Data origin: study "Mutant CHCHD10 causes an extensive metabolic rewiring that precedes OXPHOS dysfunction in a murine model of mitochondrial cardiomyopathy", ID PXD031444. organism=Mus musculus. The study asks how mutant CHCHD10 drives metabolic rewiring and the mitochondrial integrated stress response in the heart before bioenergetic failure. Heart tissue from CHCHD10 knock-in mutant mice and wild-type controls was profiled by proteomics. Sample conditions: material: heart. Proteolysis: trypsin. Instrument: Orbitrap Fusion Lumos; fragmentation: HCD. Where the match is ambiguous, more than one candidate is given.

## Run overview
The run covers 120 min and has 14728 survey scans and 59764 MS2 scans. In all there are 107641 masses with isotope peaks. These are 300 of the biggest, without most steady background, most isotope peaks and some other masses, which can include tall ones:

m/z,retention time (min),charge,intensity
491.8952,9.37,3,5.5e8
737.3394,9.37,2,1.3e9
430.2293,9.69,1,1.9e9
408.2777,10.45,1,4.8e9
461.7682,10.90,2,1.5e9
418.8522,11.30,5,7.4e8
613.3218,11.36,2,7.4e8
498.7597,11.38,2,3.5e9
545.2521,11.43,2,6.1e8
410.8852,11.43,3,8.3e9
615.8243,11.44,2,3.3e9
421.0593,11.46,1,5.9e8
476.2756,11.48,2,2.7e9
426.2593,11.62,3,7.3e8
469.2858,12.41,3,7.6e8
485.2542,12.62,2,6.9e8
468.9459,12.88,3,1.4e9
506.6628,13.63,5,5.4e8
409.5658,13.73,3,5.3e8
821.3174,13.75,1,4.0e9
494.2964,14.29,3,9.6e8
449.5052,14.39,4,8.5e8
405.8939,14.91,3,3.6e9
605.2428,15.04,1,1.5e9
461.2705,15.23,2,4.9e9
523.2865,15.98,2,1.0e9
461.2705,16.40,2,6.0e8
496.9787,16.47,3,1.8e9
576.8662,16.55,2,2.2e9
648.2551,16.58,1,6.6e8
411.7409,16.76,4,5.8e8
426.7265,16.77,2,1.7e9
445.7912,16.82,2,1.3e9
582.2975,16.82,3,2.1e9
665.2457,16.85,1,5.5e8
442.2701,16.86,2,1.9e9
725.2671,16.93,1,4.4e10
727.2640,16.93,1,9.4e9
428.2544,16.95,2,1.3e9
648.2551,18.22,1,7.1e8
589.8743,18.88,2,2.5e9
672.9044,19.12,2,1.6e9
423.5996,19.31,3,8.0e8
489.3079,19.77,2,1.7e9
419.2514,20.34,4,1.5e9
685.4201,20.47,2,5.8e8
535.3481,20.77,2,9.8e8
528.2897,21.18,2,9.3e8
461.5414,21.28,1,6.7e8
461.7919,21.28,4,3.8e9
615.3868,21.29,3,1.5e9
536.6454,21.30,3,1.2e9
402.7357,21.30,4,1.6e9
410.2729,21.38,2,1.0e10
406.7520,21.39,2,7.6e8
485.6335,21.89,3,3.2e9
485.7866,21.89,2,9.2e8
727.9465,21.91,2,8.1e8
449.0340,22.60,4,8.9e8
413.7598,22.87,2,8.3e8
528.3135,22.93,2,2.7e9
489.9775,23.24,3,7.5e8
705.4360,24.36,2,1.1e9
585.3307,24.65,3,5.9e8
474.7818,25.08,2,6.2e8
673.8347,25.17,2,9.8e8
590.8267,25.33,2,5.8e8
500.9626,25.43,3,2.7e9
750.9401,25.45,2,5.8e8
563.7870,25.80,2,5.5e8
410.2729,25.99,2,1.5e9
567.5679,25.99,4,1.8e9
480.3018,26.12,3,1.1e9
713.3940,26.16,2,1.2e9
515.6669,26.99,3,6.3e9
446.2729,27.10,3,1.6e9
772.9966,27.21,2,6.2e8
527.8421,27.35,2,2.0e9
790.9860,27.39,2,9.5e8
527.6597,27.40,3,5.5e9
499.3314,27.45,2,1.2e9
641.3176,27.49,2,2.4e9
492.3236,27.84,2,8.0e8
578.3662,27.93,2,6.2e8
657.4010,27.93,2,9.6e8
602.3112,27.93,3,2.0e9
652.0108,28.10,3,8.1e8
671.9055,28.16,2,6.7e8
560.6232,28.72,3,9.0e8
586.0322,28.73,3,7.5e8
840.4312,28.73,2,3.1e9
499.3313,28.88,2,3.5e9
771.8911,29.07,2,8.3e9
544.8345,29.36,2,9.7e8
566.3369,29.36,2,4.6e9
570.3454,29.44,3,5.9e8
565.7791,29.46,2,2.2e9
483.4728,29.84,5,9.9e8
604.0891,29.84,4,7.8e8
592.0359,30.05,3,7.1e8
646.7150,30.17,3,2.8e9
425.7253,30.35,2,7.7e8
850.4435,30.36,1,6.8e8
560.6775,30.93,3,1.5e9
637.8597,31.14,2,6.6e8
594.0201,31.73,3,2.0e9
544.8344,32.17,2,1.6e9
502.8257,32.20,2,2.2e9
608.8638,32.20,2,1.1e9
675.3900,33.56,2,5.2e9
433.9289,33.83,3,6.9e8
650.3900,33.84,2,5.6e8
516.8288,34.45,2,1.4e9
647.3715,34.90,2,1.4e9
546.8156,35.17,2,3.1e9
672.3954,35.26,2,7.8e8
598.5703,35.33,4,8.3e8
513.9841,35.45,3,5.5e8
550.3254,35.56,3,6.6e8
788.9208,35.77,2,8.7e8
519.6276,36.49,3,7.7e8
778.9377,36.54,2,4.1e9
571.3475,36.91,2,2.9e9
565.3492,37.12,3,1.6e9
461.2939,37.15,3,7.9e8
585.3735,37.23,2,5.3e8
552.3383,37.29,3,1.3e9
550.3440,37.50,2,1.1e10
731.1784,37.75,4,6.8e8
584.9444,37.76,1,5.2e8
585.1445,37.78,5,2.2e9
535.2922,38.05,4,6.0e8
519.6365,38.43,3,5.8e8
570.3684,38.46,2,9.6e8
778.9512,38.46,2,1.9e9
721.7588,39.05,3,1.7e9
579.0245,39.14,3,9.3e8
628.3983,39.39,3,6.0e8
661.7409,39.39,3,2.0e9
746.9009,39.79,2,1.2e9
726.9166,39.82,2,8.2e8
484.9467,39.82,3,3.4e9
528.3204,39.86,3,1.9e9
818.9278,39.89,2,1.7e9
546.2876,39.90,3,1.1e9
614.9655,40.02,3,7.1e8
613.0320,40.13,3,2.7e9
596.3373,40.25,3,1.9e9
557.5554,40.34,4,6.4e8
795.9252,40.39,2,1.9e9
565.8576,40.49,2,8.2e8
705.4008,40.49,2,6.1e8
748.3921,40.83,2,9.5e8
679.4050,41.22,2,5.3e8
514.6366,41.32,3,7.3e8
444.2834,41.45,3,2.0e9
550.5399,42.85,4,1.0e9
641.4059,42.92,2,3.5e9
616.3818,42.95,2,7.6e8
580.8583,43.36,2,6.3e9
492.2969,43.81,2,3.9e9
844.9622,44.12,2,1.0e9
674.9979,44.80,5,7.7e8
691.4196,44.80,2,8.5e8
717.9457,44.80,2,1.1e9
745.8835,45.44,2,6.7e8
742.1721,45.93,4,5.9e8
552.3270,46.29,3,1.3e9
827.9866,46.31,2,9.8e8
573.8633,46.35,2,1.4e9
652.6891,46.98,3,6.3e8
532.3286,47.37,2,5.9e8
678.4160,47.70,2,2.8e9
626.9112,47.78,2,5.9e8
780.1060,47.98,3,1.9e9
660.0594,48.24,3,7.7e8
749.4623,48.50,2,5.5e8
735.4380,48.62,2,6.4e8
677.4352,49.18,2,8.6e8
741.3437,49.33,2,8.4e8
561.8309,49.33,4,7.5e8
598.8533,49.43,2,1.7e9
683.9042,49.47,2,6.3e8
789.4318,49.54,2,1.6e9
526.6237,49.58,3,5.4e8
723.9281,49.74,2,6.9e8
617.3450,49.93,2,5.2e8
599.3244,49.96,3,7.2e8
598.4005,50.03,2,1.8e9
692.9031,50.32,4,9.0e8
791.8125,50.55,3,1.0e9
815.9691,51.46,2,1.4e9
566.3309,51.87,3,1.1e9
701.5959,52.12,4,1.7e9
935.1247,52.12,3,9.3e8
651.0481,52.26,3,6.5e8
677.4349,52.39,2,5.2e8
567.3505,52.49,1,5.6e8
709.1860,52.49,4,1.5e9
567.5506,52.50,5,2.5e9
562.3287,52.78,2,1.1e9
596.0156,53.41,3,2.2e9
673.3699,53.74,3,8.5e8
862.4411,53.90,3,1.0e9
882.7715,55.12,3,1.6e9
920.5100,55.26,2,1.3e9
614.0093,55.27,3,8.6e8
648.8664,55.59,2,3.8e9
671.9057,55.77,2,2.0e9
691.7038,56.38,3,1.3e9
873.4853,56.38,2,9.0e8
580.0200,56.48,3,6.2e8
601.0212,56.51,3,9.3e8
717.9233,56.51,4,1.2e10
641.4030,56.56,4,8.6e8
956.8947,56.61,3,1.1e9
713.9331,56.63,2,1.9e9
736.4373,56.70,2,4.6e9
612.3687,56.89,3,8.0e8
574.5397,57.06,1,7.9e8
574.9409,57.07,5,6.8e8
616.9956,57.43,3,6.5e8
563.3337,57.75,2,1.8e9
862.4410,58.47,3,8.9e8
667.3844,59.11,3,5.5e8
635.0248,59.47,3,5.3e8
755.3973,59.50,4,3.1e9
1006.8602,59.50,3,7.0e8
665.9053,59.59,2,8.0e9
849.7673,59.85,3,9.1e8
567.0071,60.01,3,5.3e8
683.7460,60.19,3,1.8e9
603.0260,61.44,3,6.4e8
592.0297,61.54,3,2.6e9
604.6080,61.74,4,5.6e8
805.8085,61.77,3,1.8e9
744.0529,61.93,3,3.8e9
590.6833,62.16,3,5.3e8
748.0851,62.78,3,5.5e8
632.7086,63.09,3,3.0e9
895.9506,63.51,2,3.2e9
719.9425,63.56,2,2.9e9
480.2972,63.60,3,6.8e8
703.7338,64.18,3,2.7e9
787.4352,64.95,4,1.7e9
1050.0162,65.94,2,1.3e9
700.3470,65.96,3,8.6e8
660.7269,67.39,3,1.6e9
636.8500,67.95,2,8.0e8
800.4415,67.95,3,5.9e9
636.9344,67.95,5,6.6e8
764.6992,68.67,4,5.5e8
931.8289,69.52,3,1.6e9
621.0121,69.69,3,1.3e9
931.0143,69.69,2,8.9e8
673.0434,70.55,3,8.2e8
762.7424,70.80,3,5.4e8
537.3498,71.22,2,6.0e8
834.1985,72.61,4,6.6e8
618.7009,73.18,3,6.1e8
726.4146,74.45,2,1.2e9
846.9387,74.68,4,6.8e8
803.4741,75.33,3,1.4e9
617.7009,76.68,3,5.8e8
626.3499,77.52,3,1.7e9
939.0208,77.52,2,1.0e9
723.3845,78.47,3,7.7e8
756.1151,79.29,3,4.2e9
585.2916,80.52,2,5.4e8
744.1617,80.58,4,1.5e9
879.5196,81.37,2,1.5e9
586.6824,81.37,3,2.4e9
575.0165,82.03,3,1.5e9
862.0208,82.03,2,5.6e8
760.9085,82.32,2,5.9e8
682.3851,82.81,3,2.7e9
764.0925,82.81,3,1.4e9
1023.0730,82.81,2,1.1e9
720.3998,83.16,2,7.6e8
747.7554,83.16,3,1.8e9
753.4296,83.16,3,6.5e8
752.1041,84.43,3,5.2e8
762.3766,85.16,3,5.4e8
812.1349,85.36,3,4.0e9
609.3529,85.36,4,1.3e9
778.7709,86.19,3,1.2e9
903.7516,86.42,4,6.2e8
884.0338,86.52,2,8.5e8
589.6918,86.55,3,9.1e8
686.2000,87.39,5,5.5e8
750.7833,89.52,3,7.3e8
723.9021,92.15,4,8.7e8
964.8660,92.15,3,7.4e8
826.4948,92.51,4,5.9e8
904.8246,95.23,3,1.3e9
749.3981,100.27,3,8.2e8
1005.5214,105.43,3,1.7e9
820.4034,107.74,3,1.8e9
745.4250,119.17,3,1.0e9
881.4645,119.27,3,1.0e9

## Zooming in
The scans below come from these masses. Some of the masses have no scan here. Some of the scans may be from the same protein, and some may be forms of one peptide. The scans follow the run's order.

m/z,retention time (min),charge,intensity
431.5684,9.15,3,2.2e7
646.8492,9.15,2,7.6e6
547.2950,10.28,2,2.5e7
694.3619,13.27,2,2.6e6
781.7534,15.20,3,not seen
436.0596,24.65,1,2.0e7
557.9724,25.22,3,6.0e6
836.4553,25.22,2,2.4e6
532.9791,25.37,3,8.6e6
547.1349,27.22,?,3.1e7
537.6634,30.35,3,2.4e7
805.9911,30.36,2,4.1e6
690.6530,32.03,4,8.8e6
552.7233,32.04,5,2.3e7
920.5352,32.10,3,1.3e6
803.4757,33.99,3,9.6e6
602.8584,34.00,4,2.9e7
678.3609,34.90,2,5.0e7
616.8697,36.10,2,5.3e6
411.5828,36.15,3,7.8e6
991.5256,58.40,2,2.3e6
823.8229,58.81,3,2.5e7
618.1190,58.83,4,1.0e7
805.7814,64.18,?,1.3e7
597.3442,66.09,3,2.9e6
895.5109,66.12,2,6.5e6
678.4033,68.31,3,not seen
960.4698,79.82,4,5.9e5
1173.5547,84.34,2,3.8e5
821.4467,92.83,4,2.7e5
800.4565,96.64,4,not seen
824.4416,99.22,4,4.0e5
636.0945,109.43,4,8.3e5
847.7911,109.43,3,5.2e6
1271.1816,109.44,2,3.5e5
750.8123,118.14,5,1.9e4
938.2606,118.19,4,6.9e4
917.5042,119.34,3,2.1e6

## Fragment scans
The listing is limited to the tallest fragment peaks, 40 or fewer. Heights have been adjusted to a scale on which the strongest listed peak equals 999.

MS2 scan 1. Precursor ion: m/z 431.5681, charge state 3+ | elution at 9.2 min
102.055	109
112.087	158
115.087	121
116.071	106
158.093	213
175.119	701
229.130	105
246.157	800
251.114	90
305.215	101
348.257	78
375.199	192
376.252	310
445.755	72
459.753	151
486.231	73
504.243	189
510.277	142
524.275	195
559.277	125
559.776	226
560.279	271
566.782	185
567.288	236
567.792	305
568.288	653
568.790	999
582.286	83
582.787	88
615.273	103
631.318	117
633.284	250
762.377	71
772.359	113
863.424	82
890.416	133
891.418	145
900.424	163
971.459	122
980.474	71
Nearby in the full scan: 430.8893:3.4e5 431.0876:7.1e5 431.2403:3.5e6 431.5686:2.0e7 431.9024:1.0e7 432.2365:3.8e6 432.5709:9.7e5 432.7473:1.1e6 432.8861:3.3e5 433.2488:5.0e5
Best candidate: (tmtpro)-AQREEEAR - high, 99%
Fragment assignments:
y1	175.119
y2	246.157
y3	375.199
y4	504.243
y5	633.284
b1	376.252
b5++	459.753
b6++	524.275
y1-NH3	158.093
y2-NH3	229.130
y4-H2O	486.231
y5-H2O	615.273
y6-NH3	772.359
y7-NH3	900.424
a1	348.257
immonium E	102.055
immonium R-NH3	112.087
intact tag	305.215

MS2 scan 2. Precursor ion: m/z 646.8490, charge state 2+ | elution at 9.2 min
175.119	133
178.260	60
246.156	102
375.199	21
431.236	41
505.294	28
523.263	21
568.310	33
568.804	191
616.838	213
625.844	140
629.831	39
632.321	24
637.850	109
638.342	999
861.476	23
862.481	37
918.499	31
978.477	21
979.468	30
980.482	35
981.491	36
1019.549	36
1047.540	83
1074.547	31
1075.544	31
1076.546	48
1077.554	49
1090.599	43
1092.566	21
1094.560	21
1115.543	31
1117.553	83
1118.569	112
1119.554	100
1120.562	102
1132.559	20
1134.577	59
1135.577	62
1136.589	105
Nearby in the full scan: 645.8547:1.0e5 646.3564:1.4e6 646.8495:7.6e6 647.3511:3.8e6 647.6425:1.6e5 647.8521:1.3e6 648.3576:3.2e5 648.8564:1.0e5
The same neutral mass as scan 1, in a different charge state and at about the same time. Recurring here: that scan's y1, y2 and y3.
Best candidate: (tmtpro)-AQREEEAR - fairly high, 90%
Fragment assignments:
y1	175.119
y2	246.156
y3	375.199
b5	918.499
b6	1047.540
b7	1118.569
a6	1019.549

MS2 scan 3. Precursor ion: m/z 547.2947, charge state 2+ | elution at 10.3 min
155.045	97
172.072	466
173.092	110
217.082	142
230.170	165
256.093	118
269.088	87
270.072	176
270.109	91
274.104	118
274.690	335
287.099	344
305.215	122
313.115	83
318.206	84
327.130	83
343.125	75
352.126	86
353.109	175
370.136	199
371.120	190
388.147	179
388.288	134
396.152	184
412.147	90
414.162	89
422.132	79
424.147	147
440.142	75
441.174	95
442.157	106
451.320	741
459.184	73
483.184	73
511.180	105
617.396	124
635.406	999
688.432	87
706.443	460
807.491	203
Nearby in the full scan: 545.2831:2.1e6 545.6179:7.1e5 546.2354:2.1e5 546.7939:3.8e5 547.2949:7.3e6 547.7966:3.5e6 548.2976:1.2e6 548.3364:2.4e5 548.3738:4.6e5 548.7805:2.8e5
Best candidate: NGDTASPK(tmtpro) - high, 99%
Fragment assignments:
y1	451.320
y3	635.406
y4	706.443
y5	807.491
b2	172.072
b3	287.099
b4	388.147
b5	459.184
y3-H2O	617.396
y4-H2O	688.432
b2-NH3	155.045
b3-H2O	269.088
b3-NH3	270.072
b4-H2O	370.136
b4-NH3	371.120
b5-H2O	441.174
b5-NH3	442.157
internal TA	173.092
internal DT	217.082
internal GDT-H2O	256.093
internal GDT	274.104
intact tag	305.215

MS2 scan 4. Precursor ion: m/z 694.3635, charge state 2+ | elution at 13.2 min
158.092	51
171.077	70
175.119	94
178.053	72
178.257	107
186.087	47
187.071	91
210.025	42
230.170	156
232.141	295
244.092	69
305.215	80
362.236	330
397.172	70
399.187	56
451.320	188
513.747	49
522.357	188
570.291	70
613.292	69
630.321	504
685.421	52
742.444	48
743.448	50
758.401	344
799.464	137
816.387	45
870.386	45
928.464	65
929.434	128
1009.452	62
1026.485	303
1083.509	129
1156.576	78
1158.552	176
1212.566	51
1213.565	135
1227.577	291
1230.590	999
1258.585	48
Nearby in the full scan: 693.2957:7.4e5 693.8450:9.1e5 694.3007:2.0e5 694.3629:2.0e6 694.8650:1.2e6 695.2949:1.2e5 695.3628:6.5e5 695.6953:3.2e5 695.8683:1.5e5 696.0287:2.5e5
Best candidate: (tmtpro)-GPP(ox)GEP(ox)GVEGR - medium, 75%
Fragment assignments:
y1	175.119
y2	232.141
y6	630.321
y8	816.387
y9	929.434
y10	1026.485
y10++	513.747
b1	362.236
b5	758.401
b7	928.464
b9	1156.576
y1-NH3	158.092
y6-NH3	613.292
y10-NH3	1009.452
internal P(ox)G	171.077
internal GE	187.071
internal PP(ox)GE	397.172
internal EP(ox)GV	399.187
intact tag	305.215

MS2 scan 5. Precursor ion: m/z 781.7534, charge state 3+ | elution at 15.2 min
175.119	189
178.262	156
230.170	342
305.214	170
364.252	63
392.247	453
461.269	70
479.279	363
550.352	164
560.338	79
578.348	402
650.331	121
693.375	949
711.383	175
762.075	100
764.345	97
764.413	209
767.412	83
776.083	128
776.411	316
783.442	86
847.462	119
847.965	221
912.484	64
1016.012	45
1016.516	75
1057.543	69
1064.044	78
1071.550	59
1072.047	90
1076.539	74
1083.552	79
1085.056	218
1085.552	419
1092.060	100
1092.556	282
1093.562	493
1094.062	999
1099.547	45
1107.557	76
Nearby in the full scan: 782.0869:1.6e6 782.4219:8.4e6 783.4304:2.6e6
Best candidate: (tmtpro)-SEEERVTETQK(tmtpro)NER - low, 60%
Fragment assignments:
y1	175.119
y11++	847.462
b1	392.247
b3	650.331
a1	364.252
p-NH3+++	776.083
intact tag	305.214
p-NH3+++ iso1	776.411
y11++ iso1	847.965

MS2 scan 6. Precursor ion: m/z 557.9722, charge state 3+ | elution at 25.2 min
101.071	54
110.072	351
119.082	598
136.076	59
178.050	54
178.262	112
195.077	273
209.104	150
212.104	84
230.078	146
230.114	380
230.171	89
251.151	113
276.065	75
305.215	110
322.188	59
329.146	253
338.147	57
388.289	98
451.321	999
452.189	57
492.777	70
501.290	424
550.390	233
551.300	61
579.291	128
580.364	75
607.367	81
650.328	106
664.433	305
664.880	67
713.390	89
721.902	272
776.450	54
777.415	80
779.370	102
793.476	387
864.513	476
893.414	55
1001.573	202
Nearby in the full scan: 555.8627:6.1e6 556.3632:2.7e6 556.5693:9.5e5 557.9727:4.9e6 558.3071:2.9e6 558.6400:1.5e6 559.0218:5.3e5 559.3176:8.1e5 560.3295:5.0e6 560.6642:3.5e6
Best candidate: TQNDVLHAENVK(tmtpro) - high, 99%
Fragment assignments:
y1	451.321
y2	550.390
y3	664.433
y4	793.476
y5	864.513
y6	1001.573
y6++	501.290
y8++	607.367
y9++	664.880
y10++	721.902
b2	230.114
y4-NH3	776.450
y6-NH3++	492.777
y10-NH3++	713.390
y11-NH3++	777.415
b2-H2O	212.104
internal HA	209.104
internal ND	230.078
internal LH	251.151
internal LHA	322.188
internal NDV	329.146
internal HAE	338.147
internal HAEN	452.189
immonium Q	101.071
immonium H	110.072
intact tag	305.215

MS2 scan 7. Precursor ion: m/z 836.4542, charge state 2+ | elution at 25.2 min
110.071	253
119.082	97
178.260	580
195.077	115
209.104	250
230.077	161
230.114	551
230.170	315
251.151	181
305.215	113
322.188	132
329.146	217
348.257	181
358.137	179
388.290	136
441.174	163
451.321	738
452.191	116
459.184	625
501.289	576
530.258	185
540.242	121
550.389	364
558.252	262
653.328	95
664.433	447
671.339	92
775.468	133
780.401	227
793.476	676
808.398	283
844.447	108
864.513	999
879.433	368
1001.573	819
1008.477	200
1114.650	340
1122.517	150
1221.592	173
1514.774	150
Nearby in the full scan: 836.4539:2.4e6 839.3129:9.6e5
Same neutral mass as scan 6, in a different charge state and at about the same time. Shared peaks include scan 6's b2, y1, y2, y3, y4, y5, y6 and y6++.
Best candidate: TQNDVLHAENVK(tmtpro) - high, 99%
Fragment assignments:
y1	451.321
y2	550.389
y3	664.433
y4	793.476
y5	864.513
y6	1001.573
y6++	501.289
y7	1114.650
b2	230.114
b4	459.184
b5	558.252
b6	671.339
b7	808.398
b8	879.433
b9	1008.477
b10	1122.517
b11	1221.592
y4-H2O	775.468
b4-H2O	441.174
b5-H2O	540.242
b6-H2O	653.328
a5	530.258
a7	780.401
internal HA	209.104
internal ND	230.077
internal LH	251.151
internal LHA	322.188
internal NDV	329.146
internal QND	358.137
internal HAEN	452.191
immonium H	110.071
intact tag	305.215

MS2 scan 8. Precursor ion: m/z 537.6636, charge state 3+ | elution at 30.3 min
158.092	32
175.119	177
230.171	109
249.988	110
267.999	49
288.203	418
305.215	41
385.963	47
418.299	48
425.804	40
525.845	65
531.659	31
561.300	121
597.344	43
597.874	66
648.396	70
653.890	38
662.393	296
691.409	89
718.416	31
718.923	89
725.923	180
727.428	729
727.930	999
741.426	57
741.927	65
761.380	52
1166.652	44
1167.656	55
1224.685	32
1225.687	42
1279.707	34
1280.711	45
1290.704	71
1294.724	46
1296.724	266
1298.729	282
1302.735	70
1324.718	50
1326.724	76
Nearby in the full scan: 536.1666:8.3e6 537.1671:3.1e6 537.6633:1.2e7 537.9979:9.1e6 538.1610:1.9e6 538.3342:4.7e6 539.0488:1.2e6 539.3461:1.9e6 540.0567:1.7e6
Best candidate: (tmtpro)-LK(tmtpro)AEGSEIR - high, 99%
Fragment assignments:
y1	175.119
y2	288.203
y5	561.300
y7	761.380
y8++	597.344
b1	418.299
b2++	425.804
b4++	525.845
b6++	597.874
b7++	662.393
y1-NH3	158.092
p-H2O+++	531.659
intact tag	305.215

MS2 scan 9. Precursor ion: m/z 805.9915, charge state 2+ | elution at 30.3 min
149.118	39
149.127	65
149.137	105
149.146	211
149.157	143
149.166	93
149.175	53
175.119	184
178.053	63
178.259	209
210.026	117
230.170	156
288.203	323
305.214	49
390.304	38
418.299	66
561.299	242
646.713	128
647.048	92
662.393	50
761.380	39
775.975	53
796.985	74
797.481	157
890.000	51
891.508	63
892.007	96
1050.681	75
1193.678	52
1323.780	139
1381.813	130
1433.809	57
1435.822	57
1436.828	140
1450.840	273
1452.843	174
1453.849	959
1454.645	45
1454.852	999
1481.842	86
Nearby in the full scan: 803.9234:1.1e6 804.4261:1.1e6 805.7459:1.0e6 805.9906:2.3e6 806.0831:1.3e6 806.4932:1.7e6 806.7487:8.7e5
Same neutral mass as scan 8, at another charge and at about the same time. The peaks in common include scan 8's b1, b7++, y1, y2, y5 and y7.
Best candidate: (tmtpro)-LK(tmtpro)AEGSEIR - high, 99%
Fragment assignments:
y1	175.119
y2	288.203
y5	561.299
y7	761.380
y8	1193.678
b1	418.299
b4	1050.681
b7	1323.780
b7++	662.393
a1	390.304
p-H2O++	796.985
p-NH3++	797.481
intact tag	305.214

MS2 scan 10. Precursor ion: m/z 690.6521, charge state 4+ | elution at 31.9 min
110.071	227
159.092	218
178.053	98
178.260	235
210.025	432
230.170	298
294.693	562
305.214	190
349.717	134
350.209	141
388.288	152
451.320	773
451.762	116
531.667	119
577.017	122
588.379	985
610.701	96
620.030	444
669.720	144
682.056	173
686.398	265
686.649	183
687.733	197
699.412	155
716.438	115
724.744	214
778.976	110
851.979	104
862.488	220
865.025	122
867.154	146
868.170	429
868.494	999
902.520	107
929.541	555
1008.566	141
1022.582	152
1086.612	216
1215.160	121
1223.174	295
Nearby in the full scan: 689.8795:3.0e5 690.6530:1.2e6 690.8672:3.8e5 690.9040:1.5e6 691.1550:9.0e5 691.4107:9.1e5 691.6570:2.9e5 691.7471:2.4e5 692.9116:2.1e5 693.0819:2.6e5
Best candidate: (tmtpro)-K(tmtpro)K(tmtpro)EEEATEWQHK(tmtpro) - high, 99%
Fragment assignments:
y1	451.320
y2	588.379
y2++	294.693
y3	716.438
y4	902.520
y4++	451.762
b5++	778.976
b7++	865.025
b7+++	577.017
b8++	929.541
b8+++	620.030
b9++	1022.582
b9+++	682.056
b10++	1086.612
b10+++	724.744
y3-NH3	699.412
y3-NH3++	350.209
p-NH3++++	686.398
immonium H	110.071
immonium W	159.092
intact tag	305.214
p-NH3++++ iso1	686.649

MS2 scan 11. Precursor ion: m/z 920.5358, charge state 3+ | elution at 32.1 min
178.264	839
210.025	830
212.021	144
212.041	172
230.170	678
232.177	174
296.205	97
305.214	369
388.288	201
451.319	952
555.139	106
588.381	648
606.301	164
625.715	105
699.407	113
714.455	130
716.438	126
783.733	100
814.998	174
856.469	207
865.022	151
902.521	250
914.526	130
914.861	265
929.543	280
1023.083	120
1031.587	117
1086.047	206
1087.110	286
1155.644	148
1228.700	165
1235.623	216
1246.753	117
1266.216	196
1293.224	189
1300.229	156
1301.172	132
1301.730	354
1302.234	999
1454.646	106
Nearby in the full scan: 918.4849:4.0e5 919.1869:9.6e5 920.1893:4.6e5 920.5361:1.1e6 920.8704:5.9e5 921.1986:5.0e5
The same neutral mass as scan 10, at another charge and at about the same time. Recurring here: scan 10's b7++, b8++, y1, y2, y3 and y4.
Best candidate: (tmtpro)-K(tmtpro)K(tmtpro)EEEATEWQHK(tmtpro) - high, 99%
Fragment assignments:
y1	451.319
y2	588.381
y3	716.438
y4	902.521
b4++	714.455
b7++	865.022
b8++	929.543
y3-NH3	699.407
p-H2O+++	914.526
p-NH3+++	914.861
intact tag	305.214

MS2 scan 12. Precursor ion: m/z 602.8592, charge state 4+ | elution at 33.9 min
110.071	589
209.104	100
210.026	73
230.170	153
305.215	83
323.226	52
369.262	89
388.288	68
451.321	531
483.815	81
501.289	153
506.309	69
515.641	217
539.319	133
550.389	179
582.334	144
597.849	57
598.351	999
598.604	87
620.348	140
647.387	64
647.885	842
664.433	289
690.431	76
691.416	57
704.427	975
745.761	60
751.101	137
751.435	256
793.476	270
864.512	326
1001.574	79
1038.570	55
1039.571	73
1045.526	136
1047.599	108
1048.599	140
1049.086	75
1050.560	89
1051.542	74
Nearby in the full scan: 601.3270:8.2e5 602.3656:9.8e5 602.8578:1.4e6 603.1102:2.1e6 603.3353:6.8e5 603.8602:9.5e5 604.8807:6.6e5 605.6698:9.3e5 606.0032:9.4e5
Relative to scan 6, this peptide measures about 736.51 Da heavier. Shared peaks include scan 6's y1, y2, y3, y4, y5, y6 and y6++.
Best candidate: (tmtpro)-K(tmtpro)TQNDVLHAENVK(tmtpro) - high, 99%
Fragment assignments:
y1	451.321
y2	550.389
y3	664.433
y4	793.476
y5	864.512
y6	1001.574
y6++	501.289
b1++	369.262
b3++	483.815
b5++	598.351
b6++	647.885
b7++	704.427
b8+++	515.641
b9+++	539.319
b10+++	582.334
b11+++	620.348
p-NH3++++	598.604
internal HA	209.104
immonium H	110.071
intact tag	305.215

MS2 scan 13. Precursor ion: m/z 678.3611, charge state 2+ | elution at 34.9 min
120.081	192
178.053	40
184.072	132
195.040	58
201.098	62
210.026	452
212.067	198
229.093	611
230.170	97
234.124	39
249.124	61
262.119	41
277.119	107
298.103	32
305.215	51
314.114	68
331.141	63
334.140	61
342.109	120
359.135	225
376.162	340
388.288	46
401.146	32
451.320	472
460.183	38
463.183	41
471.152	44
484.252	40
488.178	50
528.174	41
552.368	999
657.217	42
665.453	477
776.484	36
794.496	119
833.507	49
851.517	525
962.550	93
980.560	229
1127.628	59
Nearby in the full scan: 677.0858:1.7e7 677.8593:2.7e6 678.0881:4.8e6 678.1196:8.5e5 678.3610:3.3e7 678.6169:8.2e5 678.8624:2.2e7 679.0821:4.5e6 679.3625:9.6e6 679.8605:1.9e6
Best candidate: NNFEGEITK(tmtpro) - high, 99%
Fragment assignments:
y1	451.320
y2	552.368
y3	665.453
y4	794.496
y5	851.517
y6	980.560
y7	1127.628
b2	229.093
b3	376.162
y4-H2O	776.484
y5-H2O	833.507
y6-H2O	962.550
b2-NH3	212.067
b3-NH3	359.135
b4-NH3	488.178
a2	201.098
internal NF-CO	234.124
internal FE-CO	249.124
internal NF	262.119
internal FE	277.119
internal FEG	334.140
internal FEGE	463.183
immonium F	120.081
intact tag	305.215

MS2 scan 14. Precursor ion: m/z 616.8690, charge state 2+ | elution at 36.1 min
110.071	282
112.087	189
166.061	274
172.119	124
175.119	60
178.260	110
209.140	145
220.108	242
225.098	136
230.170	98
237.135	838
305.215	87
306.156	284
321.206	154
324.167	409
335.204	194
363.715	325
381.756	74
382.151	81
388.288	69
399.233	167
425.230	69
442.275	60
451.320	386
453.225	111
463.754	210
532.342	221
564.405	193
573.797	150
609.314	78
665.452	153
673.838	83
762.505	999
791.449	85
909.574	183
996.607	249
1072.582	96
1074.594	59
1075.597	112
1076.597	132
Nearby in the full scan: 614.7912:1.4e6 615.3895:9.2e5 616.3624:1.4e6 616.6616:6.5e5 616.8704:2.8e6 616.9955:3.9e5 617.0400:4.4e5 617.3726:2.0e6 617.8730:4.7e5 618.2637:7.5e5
Best candidate: VHSFPTLK(tmtpro) - high, 99%
Fragment assignments:
y1	451.320
y2	564.405
y3	665.452
y4	762.505
y4++	381.756
y5	909.574
y6	996.607
b2	237.135
b3	324.167
b3-H2O	306.156
b4-H2O	453.225
a2	209.140
internal HS	225.098
immonium H	110.071
intact tag	305.215

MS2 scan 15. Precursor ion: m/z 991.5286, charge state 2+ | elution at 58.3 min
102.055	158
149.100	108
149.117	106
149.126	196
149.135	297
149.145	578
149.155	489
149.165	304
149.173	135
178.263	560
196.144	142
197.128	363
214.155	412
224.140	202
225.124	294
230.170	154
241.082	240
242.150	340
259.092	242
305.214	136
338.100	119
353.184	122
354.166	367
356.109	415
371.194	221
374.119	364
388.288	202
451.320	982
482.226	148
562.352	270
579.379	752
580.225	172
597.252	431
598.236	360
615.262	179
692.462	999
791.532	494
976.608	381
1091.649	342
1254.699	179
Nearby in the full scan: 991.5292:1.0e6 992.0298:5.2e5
Best candidate: QLEEDLYDGQVLQK(tmtpro) - high, 99%
Fragment assignments:
y1	451.320
y2	579.379
y3	692.462
y4	791.532
y6	976.608
y8	1254.699
b2	242.150
b3	371.194
b5	615.262
y2-NH3	562.352
b2-H2O	224.140
b2-NH3	225.124
b3-H2O	353.184
b3-NH3	354.166
b4-H2O	482.226
b5-H2O	597.252
b5-NH3	598.236
a2	214.155
internal EE-H2O	241.082
internal EE	259.092
internal EED-H2O	356.109
internal EED	374.119
immonium E	102.055
intact tag	305.214

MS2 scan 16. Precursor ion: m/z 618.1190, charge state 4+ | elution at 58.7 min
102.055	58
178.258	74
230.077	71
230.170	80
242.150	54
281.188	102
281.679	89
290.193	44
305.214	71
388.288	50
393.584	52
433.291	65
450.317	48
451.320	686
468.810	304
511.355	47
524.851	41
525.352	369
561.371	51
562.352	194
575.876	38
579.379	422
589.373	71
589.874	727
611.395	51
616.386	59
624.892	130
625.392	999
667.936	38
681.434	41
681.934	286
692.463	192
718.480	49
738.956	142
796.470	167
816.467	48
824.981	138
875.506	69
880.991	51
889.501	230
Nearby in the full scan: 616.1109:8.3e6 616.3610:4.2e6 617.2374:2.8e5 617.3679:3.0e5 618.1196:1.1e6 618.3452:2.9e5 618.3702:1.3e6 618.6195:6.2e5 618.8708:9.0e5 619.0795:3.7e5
Best candidate: (tmtpro)-K(tmtpro)GAAIEALNDGELQK(tmtpro) - high, 99%
Fragment assignments:
y1	451.320
y2	579.379
y2++	290.193
y3	692.463
b3++	433.291
b4++	468.810
b5++	525.352
b6++	589.874
b7++	625.392
b8++	681.934
b9++	738.956
b10++	796.470
b11++	824.981
b12++	889.501
y2-H2O	561.371
y2-NH3	562.352
y2-NH3++	281.679
b7-H2O++	616.386
b11-NH3++	816.467
b12-NH3++	880.991
internal ND	230.077
internal LQ	242.150
immonium E	102.055
intact tag	305.214

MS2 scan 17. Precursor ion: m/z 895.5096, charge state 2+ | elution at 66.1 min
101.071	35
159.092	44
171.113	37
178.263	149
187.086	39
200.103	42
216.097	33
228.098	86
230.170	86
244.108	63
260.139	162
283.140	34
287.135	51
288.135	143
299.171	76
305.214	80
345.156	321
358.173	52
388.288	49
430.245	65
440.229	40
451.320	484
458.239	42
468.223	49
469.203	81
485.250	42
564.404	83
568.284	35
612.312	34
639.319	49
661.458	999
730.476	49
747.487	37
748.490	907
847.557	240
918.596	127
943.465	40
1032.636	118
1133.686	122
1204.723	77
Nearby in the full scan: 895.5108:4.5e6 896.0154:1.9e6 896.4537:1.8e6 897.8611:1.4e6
Best candidate: TWGLQATNAVSPLK(tmtpro) - high, 99%
Fragment assignments:
y1	451.320
y2	564.404
y3	661.458
y4	748.490
y5	847.557
y6	918.596
y7	1032.636
y8	1133.686
y9	1204.723
b2	288.135
b3	345.156
b4	458.239
b9	943.465
y4-H2O	730.476
b4-H2O	440.229
b5-H2O	568.284
b6-H2O	639.319
a2	260.139
a4	430.245
internal GL	171.113
internal QA	200.103
internal TN	216.097
internal WG	244.108
internal ATN	287.135
internal GLQ	299.171
internal ATNA	358.173
internal WGLQ	485.250
immonium Q	101.071
immonium W	159.092
intact tag	305.214

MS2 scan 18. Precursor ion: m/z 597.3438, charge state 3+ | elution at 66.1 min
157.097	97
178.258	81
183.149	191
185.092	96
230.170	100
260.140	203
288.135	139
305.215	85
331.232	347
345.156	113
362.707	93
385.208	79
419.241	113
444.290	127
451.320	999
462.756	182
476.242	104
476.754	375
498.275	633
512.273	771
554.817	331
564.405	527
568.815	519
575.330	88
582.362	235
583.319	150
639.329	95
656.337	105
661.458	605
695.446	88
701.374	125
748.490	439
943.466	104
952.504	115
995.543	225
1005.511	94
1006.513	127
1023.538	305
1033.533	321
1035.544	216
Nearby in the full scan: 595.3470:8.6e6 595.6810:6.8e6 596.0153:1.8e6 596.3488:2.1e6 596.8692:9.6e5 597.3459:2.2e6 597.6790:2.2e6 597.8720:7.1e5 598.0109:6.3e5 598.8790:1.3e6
The same neutral mass as scan 17, in a different charge state and at about the same time. The peaks in common include scan 17's b2, b3, b9, y1, y2, y3 and y4.
Best candidate: TWGLQATNAVSPLK(tmtpro) - high, 99%
Fragment assignments:
y1	451.320
y2	564.405
y3	661.458
y3++	331.232
y4	748.490
b2	288.135
b3	345.156
b9	943.466
b6-H2O	639.329
a2	260.140
intact tag	305.215

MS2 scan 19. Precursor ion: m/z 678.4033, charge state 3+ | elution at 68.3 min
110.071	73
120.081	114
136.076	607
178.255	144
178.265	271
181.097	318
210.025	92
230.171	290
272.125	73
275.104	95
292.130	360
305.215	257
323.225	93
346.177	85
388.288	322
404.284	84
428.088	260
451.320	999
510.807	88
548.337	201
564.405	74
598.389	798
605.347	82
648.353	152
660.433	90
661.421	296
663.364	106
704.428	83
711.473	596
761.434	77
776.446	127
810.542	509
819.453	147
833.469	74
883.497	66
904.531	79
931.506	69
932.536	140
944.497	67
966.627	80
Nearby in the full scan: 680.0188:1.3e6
Best candidate: YQLDK(tmtpro)DGVVLFK(tmtpro) - high, 99%
Fragment assignments:
y1	451.320
y2	598.389
y3	711.473
y4	810.542
y6	966.627
b2	292.130
b2-NH3	275.104
internal DGV	272.125
internal DK(tmtpro)	548.337
internal LDK(tmtpro)	661.421
internal DK(tmtpro)D	663.364
internal K(tmtpro)DGV	704.428
internal LDK(tmtpro)D	776.446
immonium F	120.081
immonium Y	136.076
intact tag	305.215

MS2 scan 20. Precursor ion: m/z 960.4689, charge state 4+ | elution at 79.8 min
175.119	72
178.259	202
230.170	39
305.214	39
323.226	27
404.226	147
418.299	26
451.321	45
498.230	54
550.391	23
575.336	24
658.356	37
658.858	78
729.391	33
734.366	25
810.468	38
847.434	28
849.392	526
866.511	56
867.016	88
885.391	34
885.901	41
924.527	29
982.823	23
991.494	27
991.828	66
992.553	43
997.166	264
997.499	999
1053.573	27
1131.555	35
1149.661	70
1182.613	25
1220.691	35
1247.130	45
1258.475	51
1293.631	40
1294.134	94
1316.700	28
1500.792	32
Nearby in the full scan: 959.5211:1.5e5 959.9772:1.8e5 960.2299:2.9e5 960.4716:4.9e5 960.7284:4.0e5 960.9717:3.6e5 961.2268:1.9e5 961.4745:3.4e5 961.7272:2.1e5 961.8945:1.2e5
Best candidate: no peptide assigned

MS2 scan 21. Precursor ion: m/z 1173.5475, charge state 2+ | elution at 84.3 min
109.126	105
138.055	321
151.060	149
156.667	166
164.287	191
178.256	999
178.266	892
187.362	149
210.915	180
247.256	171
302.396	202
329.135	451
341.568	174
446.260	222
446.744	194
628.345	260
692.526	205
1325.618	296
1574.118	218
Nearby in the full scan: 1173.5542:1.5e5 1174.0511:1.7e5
Best candidate: no confident match

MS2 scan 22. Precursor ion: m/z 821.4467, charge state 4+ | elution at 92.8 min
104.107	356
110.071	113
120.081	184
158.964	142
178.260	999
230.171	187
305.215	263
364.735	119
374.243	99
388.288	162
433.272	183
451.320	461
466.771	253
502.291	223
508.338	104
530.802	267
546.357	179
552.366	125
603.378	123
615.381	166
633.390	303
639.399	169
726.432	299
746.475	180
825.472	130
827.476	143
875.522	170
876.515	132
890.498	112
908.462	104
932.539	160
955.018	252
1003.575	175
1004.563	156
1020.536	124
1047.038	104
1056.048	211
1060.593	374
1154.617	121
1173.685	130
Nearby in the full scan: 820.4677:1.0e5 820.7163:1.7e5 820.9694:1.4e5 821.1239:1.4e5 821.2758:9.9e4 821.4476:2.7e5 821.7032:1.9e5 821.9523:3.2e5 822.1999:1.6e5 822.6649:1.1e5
Best candidate: (tmtpro)-QLSLEGAGLAMEEFK(tmtpro)ENTSSTK(tmtpro) - high, 99%
Fragment assignments:
y1	451.320
y2	552.366
y3	639.399
y4	726.432
y5	827.476
y9++	825.472
b1	433.272
b2	546.357
b3	633.390
b4	746.475
b5	875.522
b6	932.539
b7	1003.575
b8	1060.593
b9	1173.685
y13-NH3++	1047.038
b3-H2O	615.381
immonium F	120.081
intact tag	305.215

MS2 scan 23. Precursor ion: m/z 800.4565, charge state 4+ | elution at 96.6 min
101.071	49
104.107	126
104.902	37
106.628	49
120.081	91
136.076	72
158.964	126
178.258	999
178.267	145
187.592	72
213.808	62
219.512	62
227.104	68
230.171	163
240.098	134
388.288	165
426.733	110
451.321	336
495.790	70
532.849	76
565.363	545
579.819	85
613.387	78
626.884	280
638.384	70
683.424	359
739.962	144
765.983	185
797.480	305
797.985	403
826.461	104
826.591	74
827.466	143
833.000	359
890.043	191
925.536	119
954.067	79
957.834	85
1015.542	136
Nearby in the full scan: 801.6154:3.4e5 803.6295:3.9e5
Best candidate: (tmtpro)-K(tmtpro)TPM(ox)GIILDALEQQEDNINK(tmtpro) - fairly high, 90%
Fragment assignments:
y1	451.321
y2	565.363
b6++	626.884
b7++	683.424
b8++	739.962
b9++	797.480
b10++	833.000
b12++	954.067
immonium Q	101.071
b9++ iso1	797.985

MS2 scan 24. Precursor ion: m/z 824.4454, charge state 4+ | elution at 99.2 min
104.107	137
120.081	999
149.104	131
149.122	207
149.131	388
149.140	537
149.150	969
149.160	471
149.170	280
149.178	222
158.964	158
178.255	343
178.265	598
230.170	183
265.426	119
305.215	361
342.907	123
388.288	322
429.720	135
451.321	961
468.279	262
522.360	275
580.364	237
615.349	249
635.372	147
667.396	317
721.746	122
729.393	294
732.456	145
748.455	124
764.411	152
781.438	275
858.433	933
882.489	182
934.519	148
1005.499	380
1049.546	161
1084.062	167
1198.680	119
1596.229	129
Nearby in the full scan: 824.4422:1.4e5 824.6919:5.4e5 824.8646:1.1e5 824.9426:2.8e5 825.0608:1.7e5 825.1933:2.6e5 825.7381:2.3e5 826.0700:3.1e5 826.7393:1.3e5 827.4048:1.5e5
Best candidate: (tmtpro)-YFNEFLDGELK(tmtpro)SDVFTNSEK(tmtpro) - fairly high, 90%
Fragment assignments:
y1	451.321
y2	580.364
y3	667.396
y4	781.438
y5	882.489
b1	468.279
b2	615.349
b3	729.393
b4	858.433
b5	1005.499
b13++	1084.062
y4-NH3	764.411
internal K(tmtpro)SD	635.372
internal GELK(tmtpro)	732.456
internal LK(tmtpro)SD	748.455
immonium F	120.081
intact tag	305.215

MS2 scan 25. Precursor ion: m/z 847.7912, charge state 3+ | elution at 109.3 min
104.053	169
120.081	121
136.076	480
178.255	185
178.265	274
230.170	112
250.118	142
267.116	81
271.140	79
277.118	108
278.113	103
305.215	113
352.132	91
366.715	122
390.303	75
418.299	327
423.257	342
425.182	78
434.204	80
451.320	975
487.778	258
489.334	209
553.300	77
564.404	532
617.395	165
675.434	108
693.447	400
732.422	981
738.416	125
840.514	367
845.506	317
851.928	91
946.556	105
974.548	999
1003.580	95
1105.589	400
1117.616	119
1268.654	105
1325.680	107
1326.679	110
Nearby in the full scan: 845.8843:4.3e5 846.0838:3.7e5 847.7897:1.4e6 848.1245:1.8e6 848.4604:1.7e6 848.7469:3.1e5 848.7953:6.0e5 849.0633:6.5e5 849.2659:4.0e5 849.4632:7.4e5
Best candidate: (tmtpro)-IAQDLEMYGVNYFEIK(tmtpro) - high, 99%
Fragment assignments:
y1	451.320
y2	564.404
y3	693.447
y4	840.514
y5	1003.580
y6	1117.616
b1	418.299
b2	489.334
b3	617.395
b4	732.422
b5	845.506
b6	974.548
b7	1105.589
b8	1268.654
b9	1325.680
y3-H2O	675.434
a1	390.303
a6	946.556
internal NY-CO	250.118
internal GVN	271.140
internal FE	277.118
internal NY	278.113
internal MYG	352.132
internal NYF	425.182
internal YGVN	434.204
immonium M	104.053
immonium F	120.081
immonium Y	136.076
intact tag	305.215
b9 iso1	1326.679

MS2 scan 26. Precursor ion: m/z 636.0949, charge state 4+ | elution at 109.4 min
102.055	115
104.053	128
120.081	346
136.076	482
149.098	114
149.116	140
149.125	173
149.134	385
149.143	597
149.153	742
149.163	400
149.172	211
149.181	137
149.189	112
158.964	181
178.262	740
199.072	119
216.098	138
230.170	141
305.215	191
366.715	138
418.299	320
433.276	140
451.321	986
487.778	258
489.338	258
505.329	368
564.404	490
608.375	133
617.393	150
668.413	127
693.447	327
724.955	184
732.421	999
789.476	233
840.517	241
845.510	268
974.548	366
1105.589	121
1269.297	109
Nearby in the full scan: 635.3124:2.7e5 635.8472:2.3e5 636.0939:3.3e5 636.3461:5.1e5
The same neutral mass as scan 25, in a different charge state and at about the same time. Recurring here: scan 25's b4, b5, b6, b7, y1, y2, y3 and y4.
Best candidate: (tmtpro)-IAQDLEMYGVNYFEIK(tmtpro) - high, 99%
Fragment assignments:
y1	451.321
y2	564.404
y3	693.447
y4	840.517
b1	418.299
b2	489.338
b3	617.393
b4	732.421
b5	845.510
b6	974.548
b7	1105.589
immonium E	102.055
immonium M	104.053
immonium F	120.081
immonium Y	136.076
intact tag	305.215

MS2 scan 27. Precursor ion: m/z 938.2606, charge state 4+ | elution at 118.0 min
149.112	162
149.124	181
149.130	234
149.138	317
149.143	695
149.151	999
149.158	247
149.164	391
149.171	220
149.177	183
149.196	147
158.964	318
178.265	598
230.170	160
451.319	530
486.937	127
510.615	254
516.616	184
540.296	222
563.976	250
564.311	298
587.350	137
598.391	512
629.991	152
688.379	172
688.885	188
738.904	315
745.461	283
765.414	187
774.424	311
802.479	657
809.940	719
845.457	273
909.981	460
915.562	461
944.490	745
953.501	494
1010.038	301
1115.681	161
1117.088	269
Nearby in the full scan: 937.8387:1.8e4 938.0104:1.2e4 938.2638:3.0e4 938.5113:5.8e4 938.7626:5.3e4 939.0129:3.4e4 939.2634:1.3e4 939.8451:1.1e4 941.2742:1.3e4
Best candidate: (tmtpro)-RTGPAATTLSDTAAAESLVDSSEVTVIGFFK(tmtpro) - high, 99%
Fragment assignments:
y1	451.319
y2	598.391
y3	745.461
y4	802.479
y5	915.562
y7	1115.681
b9++	587.350
b11++	688.379
b12++	738.904
b13++	774.424
b14++	809.940
b15++	845.457
b16++	909.981
b17++	953.501
b18++	1010.038
b20++	1117.088
b13-H2O++	765.414
b17-H2O++	944.490
b11++ iso1	688.885

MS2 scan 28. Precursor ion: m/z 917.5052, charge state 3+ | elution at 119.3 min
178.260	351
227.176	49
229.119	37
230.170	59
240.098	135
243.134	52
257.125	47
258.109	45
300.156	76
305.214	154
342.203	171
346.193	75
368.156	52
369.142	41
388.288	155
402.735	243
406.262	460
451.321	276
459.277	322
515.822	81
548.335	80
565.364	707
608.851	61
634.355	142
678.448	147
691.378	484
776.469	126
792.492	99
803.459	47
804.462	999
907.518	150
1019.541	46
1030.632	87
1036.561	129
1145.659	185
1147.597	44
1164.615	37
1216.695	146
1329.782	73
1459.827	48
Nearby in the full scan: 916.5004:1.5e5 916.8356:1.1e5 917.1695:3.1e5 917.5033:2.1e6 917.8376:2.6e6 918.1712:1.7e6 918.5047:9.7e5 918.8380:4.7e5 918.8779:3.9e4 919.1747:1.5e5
Best candidate: (tmtpro)-TPMGIILDALEQQEDNINK(tmtpro) - high, 99%
Fragment assignments:
y1	451.321
y2	565.364
y3	678.448
y4	792.492
y5	907.518
y6	1036.561
y7	1164.615
b1	406.262
b3	634.355
b4	691.378
b5	804.462
b7	1030.632
b8	1145.659
b9	1216.695
b10	1329.782
y2-NH3	548.335
y6-NH3	1019.541
y7-NH3	1147.597
a5	776.469
internal II	227.176
internal LD	229.119
internal EQ-H2O	240.098
internal LE	243.134
internal QQ	257.125
internal EQ	258.109
internal LDA	300.156
internal ILD	342.203
intact tag	305.214

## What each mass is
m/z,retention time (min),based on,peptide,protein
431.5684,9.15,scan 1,(tmtpro)-AQREEEAR,St13
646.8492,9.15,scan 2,(tmtpro)-AQREEEAR,St13
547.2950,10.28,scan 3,NGDTASPK(tmtpro),P4hb
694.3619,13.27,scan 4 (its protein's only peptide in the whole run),(tmtpro)-GPP(ox)GEP(ox)GVEGR (uncertain),"C1qc, if the peptide is right (rests on one peptide)"
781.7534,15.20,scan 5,(tmtpro)-SEEERVTETQK(tmtpro)NER (uncertain),"Rdx, if the peptide is right"
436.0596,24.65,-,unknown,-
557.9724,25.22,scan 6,TQNDVLHAENVK(tmtpro),Rdx
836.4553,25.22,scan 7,TQNDVLHAENVK(tmtpro),Rdx
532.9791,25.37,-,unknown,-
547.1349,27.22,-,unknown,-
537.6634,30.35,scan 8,(tmtpro)-LK(tmtpro)AEGSEIR,P4hb
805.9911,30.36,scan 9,(tmtpro)-LK(tmtpro)AEGSEIR,P4hb
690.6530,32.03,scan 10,(tmtpro)-K(tmtpro)K(tmtpro)EEEATEWQHK(tmtpro),Rdx
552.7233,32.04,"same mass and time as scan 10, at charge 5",(tmtpro)-K(tmtpro)K(tmtpro)EEEATEWQHK(tmtpro),Rdx
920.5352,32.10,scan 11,(tmtpro)-K(tmtpro)K(tmtpro)EEEATEWQHK(tmtpro),Rdx
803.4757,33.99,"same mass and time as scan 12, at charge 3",(tmtpro)-K(tmtpro)TQNDVLHAENVK(tmtpro),Rdx
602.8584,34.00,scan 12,(tmtpro)-K(tmtpro)TQNDVLHAENVK(tmtpro),Rdx
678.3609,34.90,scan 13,NNFEGEITK(tmtpro),P4hb
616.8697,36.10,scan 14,VHSFPTLK(tmtpro),P4hb
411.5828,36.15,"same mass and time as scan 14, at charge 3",VHSFPTLK(tmtpro),P4hb
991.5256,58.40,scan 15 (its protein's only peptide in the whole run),QLEEDLYDGQVLQK(tmtpro),Parvb (rests on one peptide)
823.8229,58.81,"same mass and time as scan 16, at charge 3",(tmtpro)-K(tmtpro)GAAIEALNDGELQK(tmtpro),St13
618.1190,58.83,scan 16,(tmtpro)-K(tmtpro)GAAIEALNDGELQK(tmtpro),St13
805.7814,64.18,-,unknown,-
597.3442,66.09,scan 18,TWGLQATNAVSPLK(tmtpro),Coq6
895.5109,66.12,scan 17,TWGLQATNAVSPLK(tmtpro),Coq6
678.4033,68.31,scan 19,YQLDK(tmtpro)DGVVLFK(tmtpro),P4hb
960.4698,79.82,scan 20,unknown,-
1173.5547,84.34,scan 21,unknown,-
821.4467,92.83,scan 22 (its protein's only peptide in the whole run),(tmtpro)-QLSLEGAGLAMEEFK(tmtpro)ENTSSTK(tmtpro),Synrg (rests on one peptide)
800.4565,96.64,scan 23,(tmtpro)-K(tmtpro)TPM(ox)GIILDALEQQEDNINK(tmtpro),Arl6ip5
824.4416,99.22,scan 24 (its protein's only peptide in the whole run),(tmtpro)-YFNEFLDGELK(tmtpro)SDVFTNSEK(tmtpro),Exoc5 (rests on one peptide)
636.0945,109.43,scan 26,(tmtpro)-IAQDLEMYGVNYFEIK(tmtpro),Rdx
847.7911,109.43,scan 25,(tmtpro)-IAQDLEMYGVNYFEIK(tmtpro),Rdx
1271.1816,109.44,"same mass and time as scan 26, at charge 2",(tmtpro)-IAQDLEMYGVNYFEIK(tmtpro),Rdx
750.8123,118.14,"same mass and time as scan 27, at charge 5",(tmtpro)-RTGPAATTLSDTAAAESLVDSSEVTVIGFFK(tmtpro),P4hb
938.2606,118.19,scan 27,(tmtpro)-RTGPAATTLSDTAAAESLVDSSEVTVIGFFK(tmtpro),P4hb
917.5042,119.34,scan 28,(tmtpro)-TPMGIILDALEQQEDNINK(tmtpro),Arl6ip5

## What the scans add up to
- Scans 1, 2 and 16: 2 peptides of Hsc70-interacting protein (St13, Q99L47). These scans cover residues 117-131 and 263-270 of its 371 residues.
- Scans 3, 8, 9, 13, 14, 19 and 27: 6 peptides of Protein disulfide-isomerase (P4hb, P09103). These scans cover residues 72-80, 109-116, 134-164, 198-209, 216-224 and 439-446 of its 509 residues.
- Scans 6, 7, 10, 11, 12, 25 and 26: 4 peptides of Radixin (Rdx, P26043). These scans cover residues 194-209, 437-448 and 544-556 of its 583 residues. Scan 5 may belong here too.
- Scans 23 and 28: 2 peptides of PRA1 family protein 3 (Arl6ip5, Q8R5J9). These scans cover residues 159-178 of its 188 residues.